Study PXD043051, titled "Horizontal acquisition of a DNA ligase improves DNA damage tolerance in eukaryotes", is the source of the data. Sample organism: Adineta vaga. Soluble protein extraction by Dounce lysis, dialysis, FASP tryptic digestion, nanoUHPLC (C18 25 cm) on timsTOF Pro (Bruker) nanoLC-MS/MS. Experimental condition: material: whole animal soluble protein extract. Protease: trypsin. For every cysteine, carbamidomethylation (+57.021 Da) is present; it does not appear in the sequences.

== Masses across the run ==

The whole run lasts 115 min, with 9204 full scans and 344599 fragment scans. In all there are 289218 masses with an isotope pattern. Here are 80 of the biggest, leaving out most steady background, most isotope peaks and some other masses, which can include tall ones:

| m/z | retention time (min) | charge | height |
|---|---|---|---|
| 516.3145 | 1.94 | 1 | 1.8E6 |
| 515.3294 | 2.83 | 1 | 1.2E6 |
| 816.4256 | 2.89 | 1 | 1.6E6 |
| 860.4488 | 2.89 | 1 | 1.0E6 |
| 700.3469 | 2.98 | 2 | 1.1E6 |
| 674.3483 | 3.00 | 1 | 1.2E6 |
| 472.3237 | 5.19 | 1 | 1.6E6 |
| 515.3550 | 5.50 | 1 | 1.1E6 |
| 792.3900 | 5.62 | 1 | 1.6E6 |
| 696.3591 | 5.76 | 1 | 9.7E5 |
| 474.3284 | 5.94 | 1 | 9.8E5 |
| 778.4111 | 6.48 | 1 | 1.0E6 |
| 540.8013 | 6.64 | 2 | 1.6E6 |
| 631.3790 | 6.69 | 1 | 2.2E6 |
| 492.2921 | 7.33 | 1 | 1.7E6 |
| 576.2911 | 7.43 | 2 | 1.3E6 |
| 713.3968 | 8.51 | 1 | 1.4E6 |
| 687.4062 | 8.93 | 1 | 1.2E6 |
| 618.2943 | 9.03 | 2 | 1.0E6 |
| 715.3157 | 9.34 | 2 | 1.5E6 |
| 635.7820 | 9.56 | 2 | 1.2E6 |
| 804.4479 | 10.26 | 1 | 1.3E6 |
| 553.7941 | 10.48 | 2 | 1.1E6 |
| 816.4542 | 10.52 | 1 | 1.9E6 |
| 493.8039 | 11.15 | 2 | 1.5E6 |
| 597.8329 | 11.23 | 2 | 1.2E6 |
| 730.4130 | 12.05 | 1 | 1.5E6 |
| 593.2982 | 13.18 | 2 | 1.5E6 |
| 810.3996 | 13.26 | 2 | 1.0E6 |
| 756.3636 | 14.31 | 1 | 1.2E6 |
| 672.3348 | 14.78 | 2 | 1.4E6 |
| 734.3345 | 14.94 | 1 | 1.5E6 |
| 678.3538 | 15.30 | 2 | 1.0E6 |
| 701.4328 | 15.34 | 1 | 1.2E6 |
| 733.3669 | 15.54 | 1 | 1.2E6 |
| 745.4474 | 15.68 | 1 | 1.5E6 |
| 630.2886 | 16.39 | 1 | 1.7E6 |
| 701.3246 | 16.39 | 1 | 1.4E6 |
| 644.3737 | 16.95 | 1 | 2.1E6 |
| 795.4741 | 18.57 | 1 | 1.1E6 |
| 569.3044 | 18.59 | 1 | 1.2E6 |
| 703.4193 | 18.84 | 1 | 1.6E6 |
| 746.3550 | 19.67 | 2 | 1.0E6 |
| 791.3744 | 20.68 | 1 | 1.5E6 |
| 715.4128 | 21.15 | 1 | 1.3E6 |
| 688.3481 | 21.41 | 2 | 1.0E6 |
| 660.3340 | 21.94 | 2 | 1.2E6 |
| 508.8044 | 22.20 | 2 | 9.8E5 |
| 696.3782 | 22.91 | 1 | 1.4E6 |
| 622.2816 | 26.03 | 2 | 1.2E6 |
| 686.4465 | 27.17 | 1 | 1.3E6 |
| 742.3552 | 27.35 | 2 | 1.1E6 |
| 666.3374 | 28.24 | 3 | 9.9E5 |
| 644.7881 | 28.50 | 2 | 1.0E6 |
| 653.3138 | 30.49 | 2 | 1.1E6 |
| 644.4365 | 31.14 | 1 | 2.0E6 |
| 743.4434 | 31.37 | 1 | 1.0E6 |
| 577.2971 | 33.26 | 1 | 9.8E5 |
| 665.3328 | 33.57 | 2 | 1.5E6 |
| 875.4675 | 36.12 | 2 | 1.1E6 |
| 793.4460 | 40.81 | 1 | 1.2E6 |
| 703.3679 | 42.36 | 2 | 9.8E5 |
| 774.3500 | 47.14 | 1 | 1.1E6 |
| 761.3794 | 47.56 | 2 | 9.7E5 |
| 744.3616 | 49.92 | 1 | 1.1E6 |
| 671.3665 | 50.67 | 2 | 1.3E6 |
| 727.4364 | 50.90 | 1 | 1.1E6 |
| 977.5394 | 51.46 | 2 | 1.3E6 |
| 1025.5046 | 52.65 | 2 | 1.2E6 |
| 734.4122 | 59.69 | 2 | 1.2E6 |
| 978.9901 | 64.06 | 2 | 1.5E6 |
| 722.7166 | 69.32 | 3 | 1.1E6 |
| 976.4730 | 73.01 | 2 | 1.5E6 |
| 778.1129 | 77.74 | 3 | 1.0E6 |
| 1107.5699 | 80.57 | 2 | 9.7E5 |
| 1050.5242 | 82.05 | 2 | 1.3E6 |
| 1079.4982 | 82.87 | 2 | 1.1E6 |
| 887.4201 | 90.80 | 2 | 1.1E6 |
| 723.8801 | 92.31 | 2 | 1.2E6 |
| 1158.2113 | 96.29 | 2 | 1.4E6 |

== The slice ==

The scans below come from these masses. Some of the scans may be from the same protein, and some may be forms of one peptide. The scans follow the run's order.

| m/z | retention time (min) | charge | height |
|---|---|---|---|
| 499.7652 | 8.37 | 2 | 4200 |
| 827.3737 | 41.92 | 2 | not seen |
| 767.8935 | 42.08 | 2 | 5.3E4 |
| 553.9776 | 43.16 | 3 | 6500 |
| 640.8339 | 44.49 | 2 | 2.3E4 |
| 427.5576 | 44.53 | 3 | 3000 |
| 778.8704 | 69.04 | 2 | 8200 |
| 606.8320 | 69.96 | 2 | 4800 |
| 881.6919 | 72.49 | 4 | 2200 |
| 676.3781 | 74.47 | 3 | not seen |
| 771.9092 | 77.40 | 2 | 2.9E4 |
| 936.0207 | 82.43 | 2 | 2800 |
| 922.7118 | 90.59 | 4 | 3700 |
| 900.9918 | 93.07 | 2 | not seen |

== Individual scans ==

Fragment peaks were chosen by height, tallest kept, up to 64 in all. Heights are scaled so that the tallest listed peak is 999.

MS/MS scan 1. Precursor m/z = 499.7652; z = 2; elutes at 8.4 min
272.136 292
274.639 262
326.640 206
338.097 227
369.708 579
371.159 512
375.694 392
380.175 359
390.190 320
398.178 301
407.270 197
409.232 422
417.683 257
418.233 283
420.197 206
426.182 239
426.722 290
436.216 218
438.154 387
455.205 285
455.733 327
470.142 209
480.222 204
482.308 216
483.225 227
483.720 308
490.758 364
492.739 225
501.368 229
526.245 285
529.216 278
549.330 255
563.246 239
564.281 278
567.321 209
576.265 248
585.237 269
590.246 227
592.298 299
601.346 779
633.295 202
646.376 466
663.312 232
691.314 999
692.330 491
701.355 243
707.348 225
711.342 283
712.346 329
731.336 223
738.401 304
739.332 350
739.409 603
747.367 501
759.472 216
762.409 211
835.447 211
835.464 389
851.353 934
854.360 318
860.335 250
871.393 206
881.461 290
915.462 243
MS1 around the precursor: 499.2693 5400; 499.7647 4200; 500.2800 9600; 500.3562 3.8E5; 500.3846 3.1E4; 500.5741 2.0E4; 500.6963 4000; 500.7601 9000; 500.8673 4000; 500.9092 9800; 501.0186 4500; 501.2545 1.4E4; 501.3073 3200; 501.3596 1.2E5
Top candidate: YPHGHFIK (98%)
Source protein: Protein DIS3 homolog (XAT740_LOCUS37281, A0A815Q7T9, Adineta ricciae)
Annotation:
  407.270 y3
  601.346 y5
  738.401 y6
  369.708 y6^2
  835.464 y7
  418.233 y7^2
  398.178 b3
  455.205 b4
  739.332 b6
  380.175 b3-H2O
  711.342 a6
  490.758 precursor-H2O^2
  576.265 internal PHGHF

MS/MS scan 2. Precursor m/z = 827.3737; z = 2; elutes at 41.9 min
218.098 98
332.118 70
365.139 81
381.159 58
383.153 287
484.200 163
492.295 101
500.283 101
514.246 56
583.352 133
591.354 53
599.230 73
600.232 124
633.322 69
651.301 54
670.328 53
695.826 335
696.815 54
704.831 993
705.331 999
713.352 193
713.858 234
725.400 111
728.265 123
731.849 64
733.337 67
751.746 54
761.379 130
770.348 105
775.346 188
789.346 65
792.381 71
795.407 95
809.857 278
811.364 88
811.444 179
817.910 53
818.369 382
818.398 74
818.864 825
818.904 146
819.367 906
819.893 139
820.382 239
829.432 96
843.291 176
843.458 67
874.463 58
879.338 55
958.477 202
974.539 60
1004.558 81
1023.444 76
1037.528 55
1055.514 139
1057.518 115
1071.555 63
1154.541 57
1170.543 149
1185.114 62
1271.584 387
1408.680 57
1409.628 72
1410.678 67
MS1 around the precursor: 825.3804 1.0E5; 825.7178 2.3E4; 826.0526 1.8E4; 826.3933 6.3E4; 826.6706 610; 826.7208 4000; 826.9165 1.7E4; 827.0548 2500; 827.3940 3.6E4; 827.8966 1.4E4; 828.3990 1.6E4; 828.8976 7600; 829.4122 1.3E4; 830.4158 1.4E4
Top candidate: NMHTDEDGYVFAVR (99%)
Source protein: Protein DIS3 homolog (XAT740_LOCUS37281, A0A815Q7T9, Adineta ricciae)
Annotation:
  492.295 y4
  591.354 y5
  811.444 y7
  1055.514 y9
  1170.543 y10
  1271.584 y11
  704.831 y12^2
  770.348 y13^2
  383.153 b3
  484.200 b4
  599.230 b5
  728.265 b6
  843.291 b7
  695.826 y12-H2O^2
  365.139 b3-H2O
  218.098 a2
  818.369 precursor-H2O^2
  818.864 precursor-NH3^2
  705.331 y12^2+i
  819.367 precursor-NH3^2+i

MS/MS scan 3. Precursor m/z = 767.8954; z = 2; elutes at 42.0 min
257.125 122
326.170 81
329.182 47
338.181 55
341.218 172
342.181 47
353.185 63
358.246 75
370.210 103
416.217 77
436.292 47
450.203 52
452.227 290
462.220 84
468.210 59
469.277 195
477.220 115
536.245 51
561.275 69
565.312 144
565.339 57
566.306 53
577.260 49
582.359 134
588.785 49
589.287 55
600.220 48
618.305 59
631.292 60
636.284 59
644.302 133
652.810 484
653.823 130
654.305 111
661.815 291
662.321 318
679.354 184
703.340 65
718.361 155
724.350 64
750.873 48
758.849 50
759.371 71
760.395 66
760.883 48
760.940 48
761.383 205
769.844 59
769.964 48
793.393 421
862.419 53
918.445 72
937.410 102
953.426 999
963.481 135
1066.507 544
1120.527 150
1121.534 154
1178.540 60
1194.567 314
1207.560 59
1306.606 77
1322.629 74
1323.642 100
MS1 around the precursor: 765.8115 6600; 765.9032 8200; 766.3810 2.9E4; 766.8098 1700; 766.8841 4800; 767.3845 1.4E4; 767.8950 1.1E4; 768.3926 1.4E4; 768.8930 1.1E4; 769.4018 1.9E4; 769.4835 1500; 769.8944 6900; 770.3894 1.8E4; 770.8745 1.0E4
Top candidate: VLQQICNNLNYR (99%)
Source protein: Protein DIS3 homolog (XAT740_LOCUS37281, A0A815Q7T9, Adineta ricciae)
Annotation:
  338.181 y2
  452.227 y3
  565.312 y4
  679.354 y5
  793.393 y6
  953.426 y7
  477.220 y7^2
  1066.507 y8
  1194.567 y9
  1322.629 y10
  661.815 y10^2
  718.361 y11^2
  341.218 b3
  469.277 b4
  582.359 b5
  662.321 y5-NH3
  565.339 b5-NH3
  759.371 precursor-NH3^2
  257.125 internal QQ
  370.210 internal LQQ
  1323.642 y10+i

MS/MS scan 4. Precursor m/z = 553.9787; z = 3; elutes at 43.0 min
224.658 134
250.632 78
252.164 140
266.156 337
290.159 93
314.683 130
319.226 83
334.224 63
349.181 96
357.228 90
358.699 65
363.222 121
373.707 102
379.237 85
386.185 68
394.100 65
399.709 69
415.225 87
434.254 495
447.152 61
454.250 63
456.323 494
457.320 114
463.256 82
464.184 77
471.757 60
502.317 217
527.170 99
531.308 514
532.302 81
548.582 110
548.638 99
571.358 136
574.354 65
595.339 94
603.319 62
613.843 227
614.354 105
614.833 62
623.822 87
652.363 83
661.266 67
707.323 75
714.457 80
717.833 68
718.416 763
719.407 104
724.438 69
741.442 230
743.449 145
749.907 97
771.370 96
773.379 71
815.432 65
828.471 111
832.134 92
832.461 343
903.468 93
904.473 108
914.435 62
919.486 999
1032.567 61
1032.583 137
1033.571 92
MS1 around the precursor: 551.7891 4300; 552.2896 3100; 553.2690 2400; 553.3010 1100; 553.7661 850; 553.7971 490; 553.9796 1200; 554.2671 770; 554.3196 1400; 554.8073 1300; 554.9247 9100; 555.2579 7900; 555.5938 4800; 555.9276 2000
Top candidate: KHPAPPISNFDPLVK (99%)
Source protein: Protein DIS3 homolog (XAT740_LOCUS37281, A0A815Q7T9, Adineta ricciae)
Annotation:
  456.323 y4
  718.416 y6
  832.461 y7
  919.486 y8
  1032.567 y9
  613.843 y11^2
  266.156 b2
  434.254 b4
  531.308 b5
  314.683 b6^2
  741.442 b7
  828.471 b8
  471.757 b9^2
  815.432 y7-NH3
  463.256 b9-NH3^2
  379.237 internal APPI

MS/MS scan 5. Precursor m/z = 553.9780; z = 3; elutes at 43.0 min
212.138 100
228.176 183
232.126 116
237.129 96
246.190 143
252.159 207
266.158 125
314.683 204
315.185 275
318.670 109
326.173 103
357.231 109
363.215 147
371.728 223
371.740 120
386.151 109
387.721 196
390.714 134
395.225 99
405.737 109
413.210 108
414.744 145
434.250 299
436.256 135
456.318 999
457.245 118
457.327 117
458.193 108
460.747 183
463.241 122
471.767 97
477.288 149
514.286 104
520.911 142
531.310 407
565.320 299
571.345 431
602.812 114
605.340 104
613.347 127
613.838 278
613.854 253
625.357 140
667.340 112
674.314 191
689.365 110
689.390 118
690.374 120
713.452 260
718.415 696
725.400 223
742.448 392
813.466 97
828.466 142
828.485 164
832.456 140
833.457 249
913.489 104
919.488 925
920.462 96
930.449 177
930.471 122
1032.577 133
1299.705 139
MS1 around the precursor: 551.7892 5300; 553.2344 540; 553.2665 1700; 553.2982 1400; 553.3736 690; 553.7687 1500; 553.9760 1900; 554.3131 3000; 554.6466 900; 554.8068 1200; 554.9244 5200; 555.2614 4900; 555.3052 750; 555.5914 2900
The same precursor as scan 4 and at about the same time. Shared peaks include scan 4's b8, b9^2, y4, y6, y7, y8, y9 and y11^2.
Top candidate: KHPAPPISNFDPLVK (99%)
Source protein: Protein DIS3 homolog (XAT740_LOCUS37281, A0A815Q7T9, Adineta ricciae)
Annotation:
  456.318 y4
  571.345 y5
  718.415 y6
  832.456 y7
  919.488 y8
  1032.577 y9
  565.320 y10^2
  613.838 y11^2
  266.158 b2
  363.215 b3
  434.250 b4
  531.310 b5
  314.683 b6^2
  828.466 b8
  414.744 b8^2
  471.767 b9^2
  602.812 b11^2
  605.340 y11-NH3^2
  689.365 y13-NH3^2
  514.286 b5-NH3
  405.737 b8-H2O^2
  463.241 b9-NH3^2
  326.173 internal DPL
  674.314 internal PISNFD

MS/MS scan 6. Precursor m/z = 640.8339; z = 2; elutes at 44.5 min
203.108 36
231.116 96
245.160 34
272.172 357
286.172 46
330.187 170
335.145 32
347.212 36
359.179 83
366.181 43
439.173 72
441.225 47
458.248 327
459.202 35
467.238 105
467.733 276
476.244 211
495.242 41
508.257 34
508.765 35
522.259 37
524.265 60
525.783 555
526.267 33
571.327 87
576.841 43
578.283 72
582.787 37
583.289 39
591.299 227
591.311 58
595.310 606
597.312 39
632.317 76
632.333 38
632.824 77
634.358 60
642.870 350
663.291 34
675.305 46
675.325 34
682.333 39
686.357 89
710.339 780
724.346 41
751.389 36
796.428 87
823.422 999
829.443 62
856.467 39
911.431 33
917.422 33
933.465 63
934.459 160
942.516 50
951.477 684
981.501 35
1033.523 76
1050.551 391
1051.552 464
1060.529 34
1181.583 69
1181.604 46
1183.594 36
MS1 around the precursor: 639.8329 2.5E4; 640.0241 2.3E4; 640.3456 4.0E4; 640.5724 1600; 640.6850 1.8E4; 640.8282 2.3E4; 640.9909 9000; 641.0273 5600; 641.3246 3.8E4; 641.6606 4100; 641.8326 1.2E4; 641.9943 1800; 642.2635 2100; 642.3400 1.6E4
Top candidate: VMVQIDHWPR (99%)
Source protein: Protein DIS3 homolog (XAT740_LOCUS37281, A0A815Q7T9, Adineta ricciae)
Annotation:
  272.172 y2
  595.310 y4
  710.339 y5
  951.477 y7
  476.244 y7^2
  1050.551 y8
  525.783 y8^2
  1181.583 y9
  591.299 y9^2
  231.116 b2
  330.187 b3
  458.248 b4
  571.327 b5
  686.357 b6
  823.422 b7
  578.283 y4-NH3
  933.465 y7-H2O
  934.459 y7-NH3
  467.238 y7-H2O^2
  467.733 y7-NH3^2
  1033.523 y8-NH3
  582.787 y9-NH3^2
  632.317 precursor-NH3^2
  439.173 internal DHW
  583.289 y9-NH3^2+i
  632.824 precursor-NH3^2+i
  1051.552 y8+i

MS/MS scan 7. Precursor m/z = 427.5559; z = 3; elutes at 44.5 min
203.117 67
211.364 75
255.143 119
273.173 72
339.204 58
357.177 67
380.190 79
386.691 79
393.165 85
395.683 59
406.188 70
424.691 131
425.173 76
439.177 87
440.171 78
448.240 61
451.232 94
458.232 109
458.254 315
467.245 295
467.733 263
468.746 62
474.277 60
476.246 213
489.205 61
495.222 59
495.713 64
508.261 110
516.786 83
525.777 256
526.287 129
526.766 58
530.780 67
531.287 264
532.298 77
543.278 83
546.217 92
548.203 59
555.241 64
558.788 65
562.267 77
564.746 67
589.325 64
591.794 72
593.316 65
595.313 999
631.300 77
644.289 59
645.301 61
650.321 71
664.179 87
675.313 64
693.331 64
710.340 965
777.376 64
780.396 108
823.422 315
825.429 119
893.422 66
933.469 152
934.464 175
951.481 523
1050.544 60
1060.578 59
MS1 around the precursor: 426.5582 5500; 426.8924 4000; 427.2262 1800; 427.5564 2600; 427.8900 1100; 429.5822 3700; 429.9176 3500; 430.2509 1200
Same neutral mass as scan 6, at another charge and at about the same time. Recurring here: scan 6's b7, y4, y5, y7, y7^2, y8 and y8^2.
Top candidate: VMVQIDHWPR (99%)
Source protein: Protein DIS3 homolog (XAT740_LOCUS37281, A0A815Q7T9, Adineta ricciae)
Annotation:
  458.254 y3
  595.313 y4
  710.340 y5
  951.481 y7
  476.246 y7^2
  1050.544 y8
  525.777 y8^2
  823.422 b7
  255.143 y2-NH3
  933.469 y7-H2O
  934.464 y7-NH3
  467.245 y7-H2O^2
  467.733 y7-NH3^2
  357.177 internal QID
  439.177 internal DHW

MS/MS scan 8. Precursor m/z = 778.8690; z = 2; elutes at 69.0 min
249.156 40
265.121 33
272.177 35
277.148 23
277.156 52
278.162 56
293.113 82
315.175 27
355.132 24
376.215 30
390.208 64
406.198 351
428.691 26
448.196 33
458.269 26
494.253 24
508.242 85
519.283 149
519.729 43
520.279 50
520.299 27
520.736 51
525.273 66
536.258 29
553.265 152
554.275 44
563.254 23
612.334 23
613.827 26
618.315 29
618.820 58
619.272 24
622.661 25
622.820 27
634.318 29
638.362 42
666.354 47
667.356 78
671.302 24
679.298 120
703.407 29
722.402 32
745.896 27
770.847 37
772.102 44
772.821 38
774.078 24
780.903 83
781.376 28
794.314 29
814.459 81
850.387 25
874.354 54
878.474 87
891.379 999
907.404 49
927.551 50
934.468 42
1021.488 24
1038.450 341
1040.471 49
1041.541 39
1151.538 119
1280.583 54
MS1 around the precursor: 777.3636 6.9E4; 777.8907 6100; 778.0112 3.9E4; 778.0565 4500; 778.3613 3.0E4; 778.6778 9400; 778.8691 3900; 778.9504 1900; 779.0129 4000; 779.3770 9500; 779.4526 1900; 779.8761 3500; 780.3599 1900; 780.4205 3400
Top candidate: IYELFPDCACLR (99%)
Source protein: Protein DIS3 homolog (XAT740_LOCUS37281, A0A815Q7T9, Adineta ricciae)
Annotation:
  679.298 y5
  794.314 y6
  891.379 y7
  519.729 y8^2
  1151.538 y9
  1280.583 y10
  277.156 b2
  406.198 b3
  519.283 b4
  666.354 b5
  1038.450 b8
  874.354 y7-NH3
  249.156 a2
  265.121 internal YE-CO
  293.113 internal YE
  553.265 internal YELF

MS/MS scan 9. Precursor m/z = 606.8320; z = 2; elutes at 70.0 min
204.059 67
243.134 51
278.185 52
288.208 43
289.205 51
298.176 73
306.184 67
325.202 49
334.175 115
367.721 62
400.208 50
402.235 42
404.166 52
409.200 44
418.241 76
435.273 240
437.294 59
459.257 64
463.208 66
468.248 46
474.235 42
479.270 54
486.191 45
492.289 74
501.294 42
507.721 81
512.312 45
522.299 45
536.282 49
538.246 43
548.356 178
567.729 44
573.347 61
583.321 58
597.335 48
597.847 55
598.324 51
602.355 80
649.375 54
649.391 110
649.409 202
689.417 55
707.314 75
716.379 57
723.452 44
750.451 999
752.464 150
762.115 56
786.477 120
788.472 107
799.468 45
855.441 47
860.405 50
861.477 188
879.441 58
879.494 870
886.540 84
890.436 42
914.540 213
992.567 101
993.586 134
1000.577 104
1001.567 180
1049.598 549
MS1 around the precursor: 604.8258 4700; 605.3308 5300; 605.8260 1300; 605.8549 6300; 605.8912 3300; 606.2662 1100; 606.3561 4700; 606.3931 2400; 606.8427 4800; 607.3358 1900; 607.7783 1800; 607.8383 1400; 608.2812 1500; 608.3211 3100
Top candidate: YGLETTLFLR (99%)
Source protein: Protein DIS3 homolog (XAT740_LOCUS37281, A0A815Q7T9, Adineta ricciae)
Annotation:
  288.208 y2
  435.273 y3
  548.356 y4
  649.409 y5
  325.202 y5^2
  750.451 y6
  879.494 y7
  992.567 y8
  1049.598 y9
  334.175 b3
  418.241 y3-NH3
  861.477 y7-H2O
  306.184 a3
  598.324 precursor-NH3^2
  243.134 internal LE

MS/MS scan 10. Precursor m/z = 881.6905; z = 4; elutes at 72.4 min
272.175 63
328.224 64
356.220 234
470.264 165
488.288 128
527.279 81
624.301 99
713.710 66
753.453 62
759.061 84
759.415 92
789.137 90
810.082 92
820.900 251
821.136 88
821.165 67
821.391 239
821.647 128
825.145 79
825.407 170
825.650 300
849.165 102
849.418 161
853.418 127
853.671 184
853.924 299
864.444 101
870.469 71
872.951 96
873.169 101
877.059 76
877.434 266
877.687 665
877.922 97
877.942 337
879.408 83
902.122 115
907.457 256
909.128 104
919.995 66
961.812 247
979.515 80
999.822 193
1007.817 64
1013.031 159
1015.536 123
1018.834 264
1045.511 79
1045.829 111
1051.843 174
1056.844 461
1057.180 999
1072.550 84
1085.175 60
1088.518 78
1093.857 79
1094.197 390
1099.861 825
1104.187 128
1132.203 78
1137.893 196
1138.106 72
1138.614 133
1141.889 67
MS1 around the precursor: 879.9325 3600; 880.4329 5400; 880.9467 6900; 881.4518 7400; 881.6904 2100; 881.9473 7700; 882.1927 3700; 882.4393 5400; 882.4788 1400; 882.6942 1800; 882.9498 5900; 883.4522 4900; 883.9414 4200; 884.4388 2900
Top candidate: LLENGNYECGVHIADVTHFVRPNTAIDLEAR (90%)
Source protein: Protein DIS3 homolog (XAT740_LOCUS37281, A0A815Q7T9, Adineta ricciae)
Annotation:
  488.288 y4
  870.469 y15^2
  919.995 y16^2
  1013.031 y18^2
  1138.106 y20^2
  759.061 y20^3
  864.444 y23^3
  907.457 y24^3
  961.812 y25^3
  999.822 y26^3
  1018.834 y27^3
  1056.844 y28^3
  1099.861 y29^3
  825.145 y29^4
  853.418 y30^4
  356.220 b3
  470.264 b4
  527.279 b5
  624.301 b6-NH3
  328.224 a3
  877.434 precursor-NH3^4
  853.671 y30^4+i
  853.924 y30^4+2i
  877.687 precursor-NH3^4+i
  877.942 precursor-NH3^4+2i
  1057.180 y28^3+i
  1138.614 y20^2+i

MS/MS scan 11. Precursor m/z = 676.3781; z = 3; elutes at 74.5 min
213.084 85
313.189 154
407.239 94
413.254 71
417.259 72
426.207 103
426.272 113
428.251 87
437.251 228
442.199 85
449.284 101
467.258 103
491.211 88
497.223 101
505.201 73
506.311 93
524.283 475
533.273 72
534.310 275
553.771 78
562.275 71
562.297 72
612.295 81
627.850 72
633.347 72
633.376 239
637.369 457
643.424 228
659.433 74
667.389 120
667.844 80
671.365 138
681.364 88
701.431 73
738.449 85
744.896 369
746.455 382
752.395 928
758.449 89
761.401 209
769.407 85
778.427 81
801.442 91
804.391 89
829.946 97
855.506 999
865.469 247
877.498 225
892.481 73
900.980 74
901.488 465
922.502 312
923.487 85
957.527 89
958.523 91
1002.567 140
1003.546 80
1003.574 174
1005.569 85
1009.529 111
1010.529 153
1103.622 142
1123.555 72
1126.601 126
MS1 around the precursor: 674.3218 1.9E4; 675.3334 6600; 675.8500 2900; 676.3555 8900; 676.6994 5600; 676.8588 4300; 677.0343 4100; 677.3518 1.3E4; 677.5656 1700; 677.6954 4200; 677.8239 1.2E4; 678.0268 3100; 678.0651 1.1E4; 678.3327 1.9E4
Top candidate: LLAAGIQADATFPDLLNKR (99%)
Source protein: Protein DIS3 homolog (XAT740_LOCUS37281, A0A815Q7T9, Adineta ricciae)
Annotation:
  417.259 y3
  643.424 y5
  758.449 y6
  855.506 y7
  428.251 y7^2
  1002.567 y8
  1103.622 y9
  744.896 y13^2
  801.442 y14^2
  829.946 y15^2
  865.469 y16^2
  900.980 y17^2
  957.527 y18^2
  426.272 b5
  738.449 b8
  892.481 y17-NH3^2
  313.189 internal IQA
  1003.574 y8+i

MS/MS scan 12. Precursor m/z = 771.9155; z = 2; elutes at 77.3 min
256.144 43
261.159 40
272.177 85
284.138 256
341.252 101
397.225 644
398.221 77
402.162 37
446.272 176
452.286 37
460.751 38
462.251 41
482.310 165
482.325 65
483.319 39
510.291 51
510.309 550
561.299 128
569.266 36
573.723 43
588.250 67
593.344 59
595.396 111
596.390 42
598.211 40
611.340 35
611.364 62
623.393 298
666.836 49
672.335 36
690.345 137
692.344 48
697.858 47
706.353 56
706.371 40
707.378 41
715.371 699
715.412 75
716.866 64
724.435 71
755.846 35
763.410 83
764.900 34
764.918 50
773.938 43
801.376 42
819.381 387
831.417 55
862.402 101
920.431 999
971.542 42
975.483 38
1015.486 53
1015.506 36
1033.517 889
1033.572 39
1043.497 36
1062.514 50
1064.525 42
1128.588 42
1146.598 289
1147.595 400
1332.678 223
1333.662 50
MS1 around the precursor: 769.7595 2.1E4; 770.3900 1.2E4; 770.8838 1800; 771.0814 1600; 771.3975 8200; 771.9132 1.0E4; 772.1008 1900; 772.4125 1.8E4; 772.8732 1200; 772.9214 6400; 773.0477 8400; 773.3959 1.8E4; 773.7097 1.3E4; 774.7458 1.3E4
Top candidate: LPWIITEEDLASR (99%)
Source protein: Protein DIS3 homolog (XAT740_LOCUS37281, A0A815Q7T9, Adineta ricciae)
Annotation:
  446.272 y4
  561.299 y5
  690.345 y6
  819.381 y7
  920.431 y8
  1033.517 y9
  1146.598 y10
  1332.678 y11
  666.836 y11^2
  715.371 y12^2
  397.225 b3
  510.309 b4
  623.393 b5
  724.435 b6
  672.335 y6-H2O
  801.376 y7-H2O
  1015.506 y9-H2O
  1128.588 y10-H2O
  706.371 y12-H2O^2
  482.310 a4
  595.396 a5
  256.144 internal PW-CO
  284.138 internal PW
  1147.595 y10+i

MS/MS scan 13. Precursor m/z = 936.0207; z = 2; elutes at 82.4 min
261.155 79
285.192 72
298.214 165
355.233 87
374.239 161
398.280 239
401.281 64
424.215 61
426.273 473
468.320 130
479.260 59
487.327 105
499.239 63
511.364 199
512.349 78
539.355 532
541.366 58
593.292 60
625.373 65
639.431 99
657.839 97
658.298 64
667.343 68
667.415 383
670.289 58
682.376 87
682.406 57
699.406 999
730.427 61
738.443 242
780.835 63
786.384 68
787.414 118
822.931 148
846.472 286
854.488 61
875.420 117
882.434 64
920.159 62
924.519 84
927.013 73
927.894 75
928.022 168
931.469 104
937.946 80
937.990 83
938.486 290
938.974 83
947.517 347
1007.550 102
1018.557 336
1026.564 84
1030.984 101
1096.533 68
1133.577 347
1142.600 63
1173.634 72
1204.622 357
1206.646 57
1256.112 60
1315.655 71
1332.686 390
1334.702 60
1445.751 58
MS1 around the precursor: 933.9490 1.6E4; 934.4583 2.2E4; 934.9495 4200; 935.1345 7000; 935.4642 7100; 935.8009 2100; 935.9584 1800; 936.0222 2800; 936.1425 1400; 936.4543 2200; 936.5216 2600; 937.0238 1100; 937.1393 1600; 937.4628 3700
Compared with scan 11, this peptide measures about 156.09 Da lighter. Shared peaks include scan 11's b5 and b8. Shifted by that mass, divided by the ion's charge: scan 11's y5 to 487.327 (y4 here), y7 to 699.406 (y6 here), y8 to 846.472 (y7 here), y9 to 947.517 (y8 here), y16^2 to 787.414 (y15^2 here).
Top candidate: LLAAGIQADATFPDLLNK (99%)
Source protein: Protein DIS3 homolog (XAT740_LOCUS37281, A0A815Q7T9, Adineta ricciae)
Annotation:
  261.155 y2
  374.239 y3
  487.327 y4
  699.406 y6
  846.472 y7
  947.517 y8
  1018.557 y9
  1133.577 y10
  1204.622 y11
  1332.686 y12
  1445.751 y13
  787.414 y15^2
  822.931 y16^2
  298.214 b3
  426.273 b5
  539.355 b6
  667.415 b7
  738.443 b8
  924.519 b10
  682.376 y6-NH3
  1315.655 y12-NH3
  657.839 y12-H2O^2
  1007.550 b11-H2O
  511.364 a6
  927.013 precursor-H2O^2

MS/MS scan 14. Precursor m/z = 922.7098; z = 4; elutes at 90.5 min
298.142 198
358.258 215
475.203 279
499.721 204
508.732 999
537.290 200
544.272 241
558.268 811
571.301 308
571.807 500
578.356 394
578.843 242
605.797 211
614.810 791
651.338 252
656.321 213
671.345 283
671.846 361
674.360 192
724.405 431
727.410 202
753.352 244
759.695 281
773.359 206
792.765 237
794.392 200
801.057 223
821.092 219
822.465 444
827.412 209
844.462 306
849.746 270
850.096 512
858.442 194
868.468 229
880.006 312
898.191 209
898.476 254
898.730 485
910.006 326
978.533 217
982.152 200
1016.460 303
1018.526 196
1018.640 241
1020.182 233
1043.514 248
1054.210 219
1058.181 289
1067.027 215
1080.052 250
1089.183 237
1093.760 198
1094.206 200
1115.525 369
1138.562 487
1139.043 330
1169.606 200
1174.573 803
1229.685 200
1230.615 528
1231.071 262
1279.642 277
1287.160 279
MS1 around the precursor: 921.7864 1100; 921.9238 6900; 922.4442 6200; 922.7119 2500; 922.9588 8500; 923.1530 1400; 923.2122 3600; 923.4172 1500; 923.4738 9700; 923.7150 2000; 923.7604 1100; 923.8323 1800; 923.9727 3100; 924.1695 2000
Top candidate: LGDKETENEVILAENDILHHEFPEAVLDCLPK (90%)
Source protein: Protein DIS3 homolog (XAT740_LOCUS37281, A0A815Q7T9, Adineta ricciae)
Annotation:
  844.462 y7
  571.301 y10^2
  1138.562 y19^2
  1230.615 y21^2
  1287.160 y22^2
  858.442 y22^3
  773.359 b7
  1016.460 b9
  508.732 b9^2
  1115.525 b10
  558.268 b10^2
  614.810 b11^2
  671.345 b12^2
  849.746 b22^3
  898.476 y8-NH3
  499.721 b9-H2O^2
  605.797 b11-H2O^2
  298.142 internal PEA
  671.846 b12^2+i

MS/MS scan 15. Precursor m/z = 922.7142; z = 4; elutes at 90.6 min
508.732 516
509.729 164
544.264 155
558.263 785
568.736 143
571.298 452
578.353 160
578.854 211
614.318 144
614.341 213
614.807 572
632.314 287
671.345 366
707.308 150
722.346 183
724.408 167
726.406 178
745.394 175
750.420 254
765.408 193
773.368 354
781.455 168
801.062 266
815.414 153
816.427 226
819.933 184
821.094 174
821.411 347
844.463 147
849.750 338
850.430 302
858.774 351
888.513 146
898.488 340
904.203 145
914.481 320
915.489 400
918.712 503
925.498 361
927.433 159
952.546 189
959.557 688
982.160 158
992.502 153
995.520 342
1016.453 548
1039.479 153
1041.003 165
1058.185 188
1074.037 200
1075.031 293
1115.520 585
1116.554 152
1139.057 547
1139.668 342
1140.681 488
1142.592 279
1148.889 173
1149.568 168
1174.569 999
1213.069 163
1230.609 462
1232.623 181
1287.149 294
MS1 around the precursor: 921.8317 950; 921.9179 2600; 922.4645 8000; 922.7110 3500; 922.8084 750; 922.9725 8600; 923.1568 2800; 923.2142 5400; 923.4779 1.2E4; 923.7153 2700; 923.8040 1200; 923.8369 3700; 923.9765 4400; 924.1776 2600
The same precursor as scan 14 and at about the same time. The peaks in common include that scan's b10^2, b11^2, b12^2, b22^3, y7, y10^2, y21^2 and y22^2.
Top candidate: LGDKETENEVILAENDILHHEFPEAVLDCLPK (90%)
Source protein: Protein DIS3 homolog (XAT740_LOCUS37281, A0A815Q7T9, Adineta ricciae)
Annotation:
  632.314 y5
  745.394 y6
  844.463 y7
  915.489 y8
  571.298 y10^2
  1074.037 y18^2
  1230.609 y21^2
  1287.149 y22^2
  773.368 b7
  1016.453 b9
  508.732 b9^2
  1115.520 b10
  558.263 b10^2
  614.807 b11^2
  671.345 b12^2
  849.750 b22^3
  1148.889 b30^3
  898.488 y8-NH3

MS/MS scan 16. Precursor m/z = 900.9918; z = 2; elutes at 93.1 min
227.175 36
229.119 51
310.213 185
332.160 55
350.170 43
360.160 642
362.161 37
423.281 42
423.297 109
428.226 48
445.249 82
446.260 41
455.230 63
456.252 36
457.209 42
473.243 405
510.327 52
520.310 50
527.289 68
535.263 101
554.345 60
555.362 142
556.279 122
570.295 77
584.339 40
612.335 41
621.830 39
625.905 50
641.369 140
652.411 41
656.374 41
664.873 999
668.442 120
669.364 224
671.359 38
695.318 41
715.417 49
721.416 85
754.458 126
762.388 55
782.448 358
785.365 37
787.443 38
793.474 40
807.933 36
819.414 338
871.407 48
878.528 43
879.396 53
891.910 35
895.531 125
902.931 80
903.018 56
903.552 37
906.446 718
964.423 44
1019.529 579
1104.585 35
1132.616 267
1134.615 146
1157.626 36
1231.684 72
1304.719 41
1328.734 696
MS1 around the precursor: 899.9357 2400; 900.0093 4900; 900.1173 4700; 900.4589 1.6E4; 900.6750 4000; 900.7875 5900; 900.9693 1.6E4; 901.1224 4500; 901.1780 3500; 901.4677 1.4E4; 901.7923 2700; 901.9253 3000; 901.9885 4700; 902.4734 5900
Top candidate: IDMLPVLLSGNLCSLR (99%)
Source protein: Protein DIS3 homolog (XAT740_LOCUS37281, A0A815Q7T9, Adineta ricciae)
Annotation:
  535.263 y4
  762.388 y6
  819.414 y7
  906.446 y8
  1019.529 y9
  1132.616 y10
  1231.684 y11
  1328.734 y12
  664.873 y12^2
  721.416 y13^2
  229.119 b2
  360.160 b3
  473.243 b4
  570.295 b5
  669.364 b6
  782.448 b7
  895.531 b8
  455.230 b4-H2O
  332.160 a3
  445.249 a4
  641.369 a6
  754.458 a7
  227.175 internal LL
  310.213 internal LPV
  423.297 internal LPVL
  457.209 internal DMLP
  510.327 internal PVLLS

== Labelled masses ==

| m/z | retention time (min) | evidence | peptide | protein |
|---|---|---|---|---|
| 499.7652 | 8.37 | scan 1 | YPHGHFIK | Protein DIS3 homolog (A0A815Q7T9) |
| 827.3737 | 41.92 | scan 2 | NMHTDEDGYVFAVR | Protein DIS3 homolog (A0A815Q7T9) |
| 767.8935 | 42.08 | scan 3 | VLQQICNNLNYR | Protein DIS3 homolog (A0A815Q7T9) |
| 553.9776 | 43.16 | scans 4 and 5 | KHPAPPISNFDPLVK | Protein DIS3 homolog (A0A815Q7T9) |
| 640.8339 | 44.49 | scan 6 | VMVQIDHWPR | Protein DIS3 homolog (A0A815Q7T9) |
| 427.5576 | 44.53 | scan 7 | VMVQIDHWPR | Protein DIS3 homolog (A0A815Q7T9) |
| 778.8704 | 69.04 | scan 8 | IYELFPDCACLR | Protein DIS3 homolog (A0A815Q7T9) |
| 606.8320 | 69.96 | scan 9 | YGLETTLFLR | Protein DIS3 homolog (A0A815Q7T9) |
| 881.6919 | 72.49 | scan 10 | LLENGNYECGVHIADVTHFVRPNTAIDLEAR | Protein DIS3 homolog (A0A815Q7T9) |
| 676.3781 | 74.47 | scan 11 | LLAAGIQADATFPDLLNKR | Protein DIS3 homolog (A0A815Q7T9) |
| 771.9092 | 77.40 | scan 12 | LPWIITEEDLASR | Protein DIS3 homolog (A0A815Q7T9) |
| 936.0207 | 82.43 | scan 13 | LLAAGIQADATFPDLLNK | Protein DIS3 homolog (A0A815Q7T9) |
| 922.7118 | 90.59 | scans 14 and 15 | LGDKETENEVILAENDILHHEFPEAVLDCLPK | Protein DIS3 homolog (A0A815Q7T9) |
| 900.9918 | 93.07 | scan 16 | IDMLPVLLSGNLCSLR | Protein DIS3 homolog (A0A815Q7T9) |

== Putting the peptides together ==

- Scans 1, 2, 3, 4, 5, 6, 7, 8, 9, 10, 11, 12, 13, 14, 15 and 16: 13 peptides of Protein DIS3 homolog (XAT740_LOCUS37281, A0A815Q7T9, Adineta ricciae). These scans cover residues 395-404, 408-415, 420-464, 491-521, 534-549, 675-701, 790-820, 842-855 and 866-875 of its 965 residues.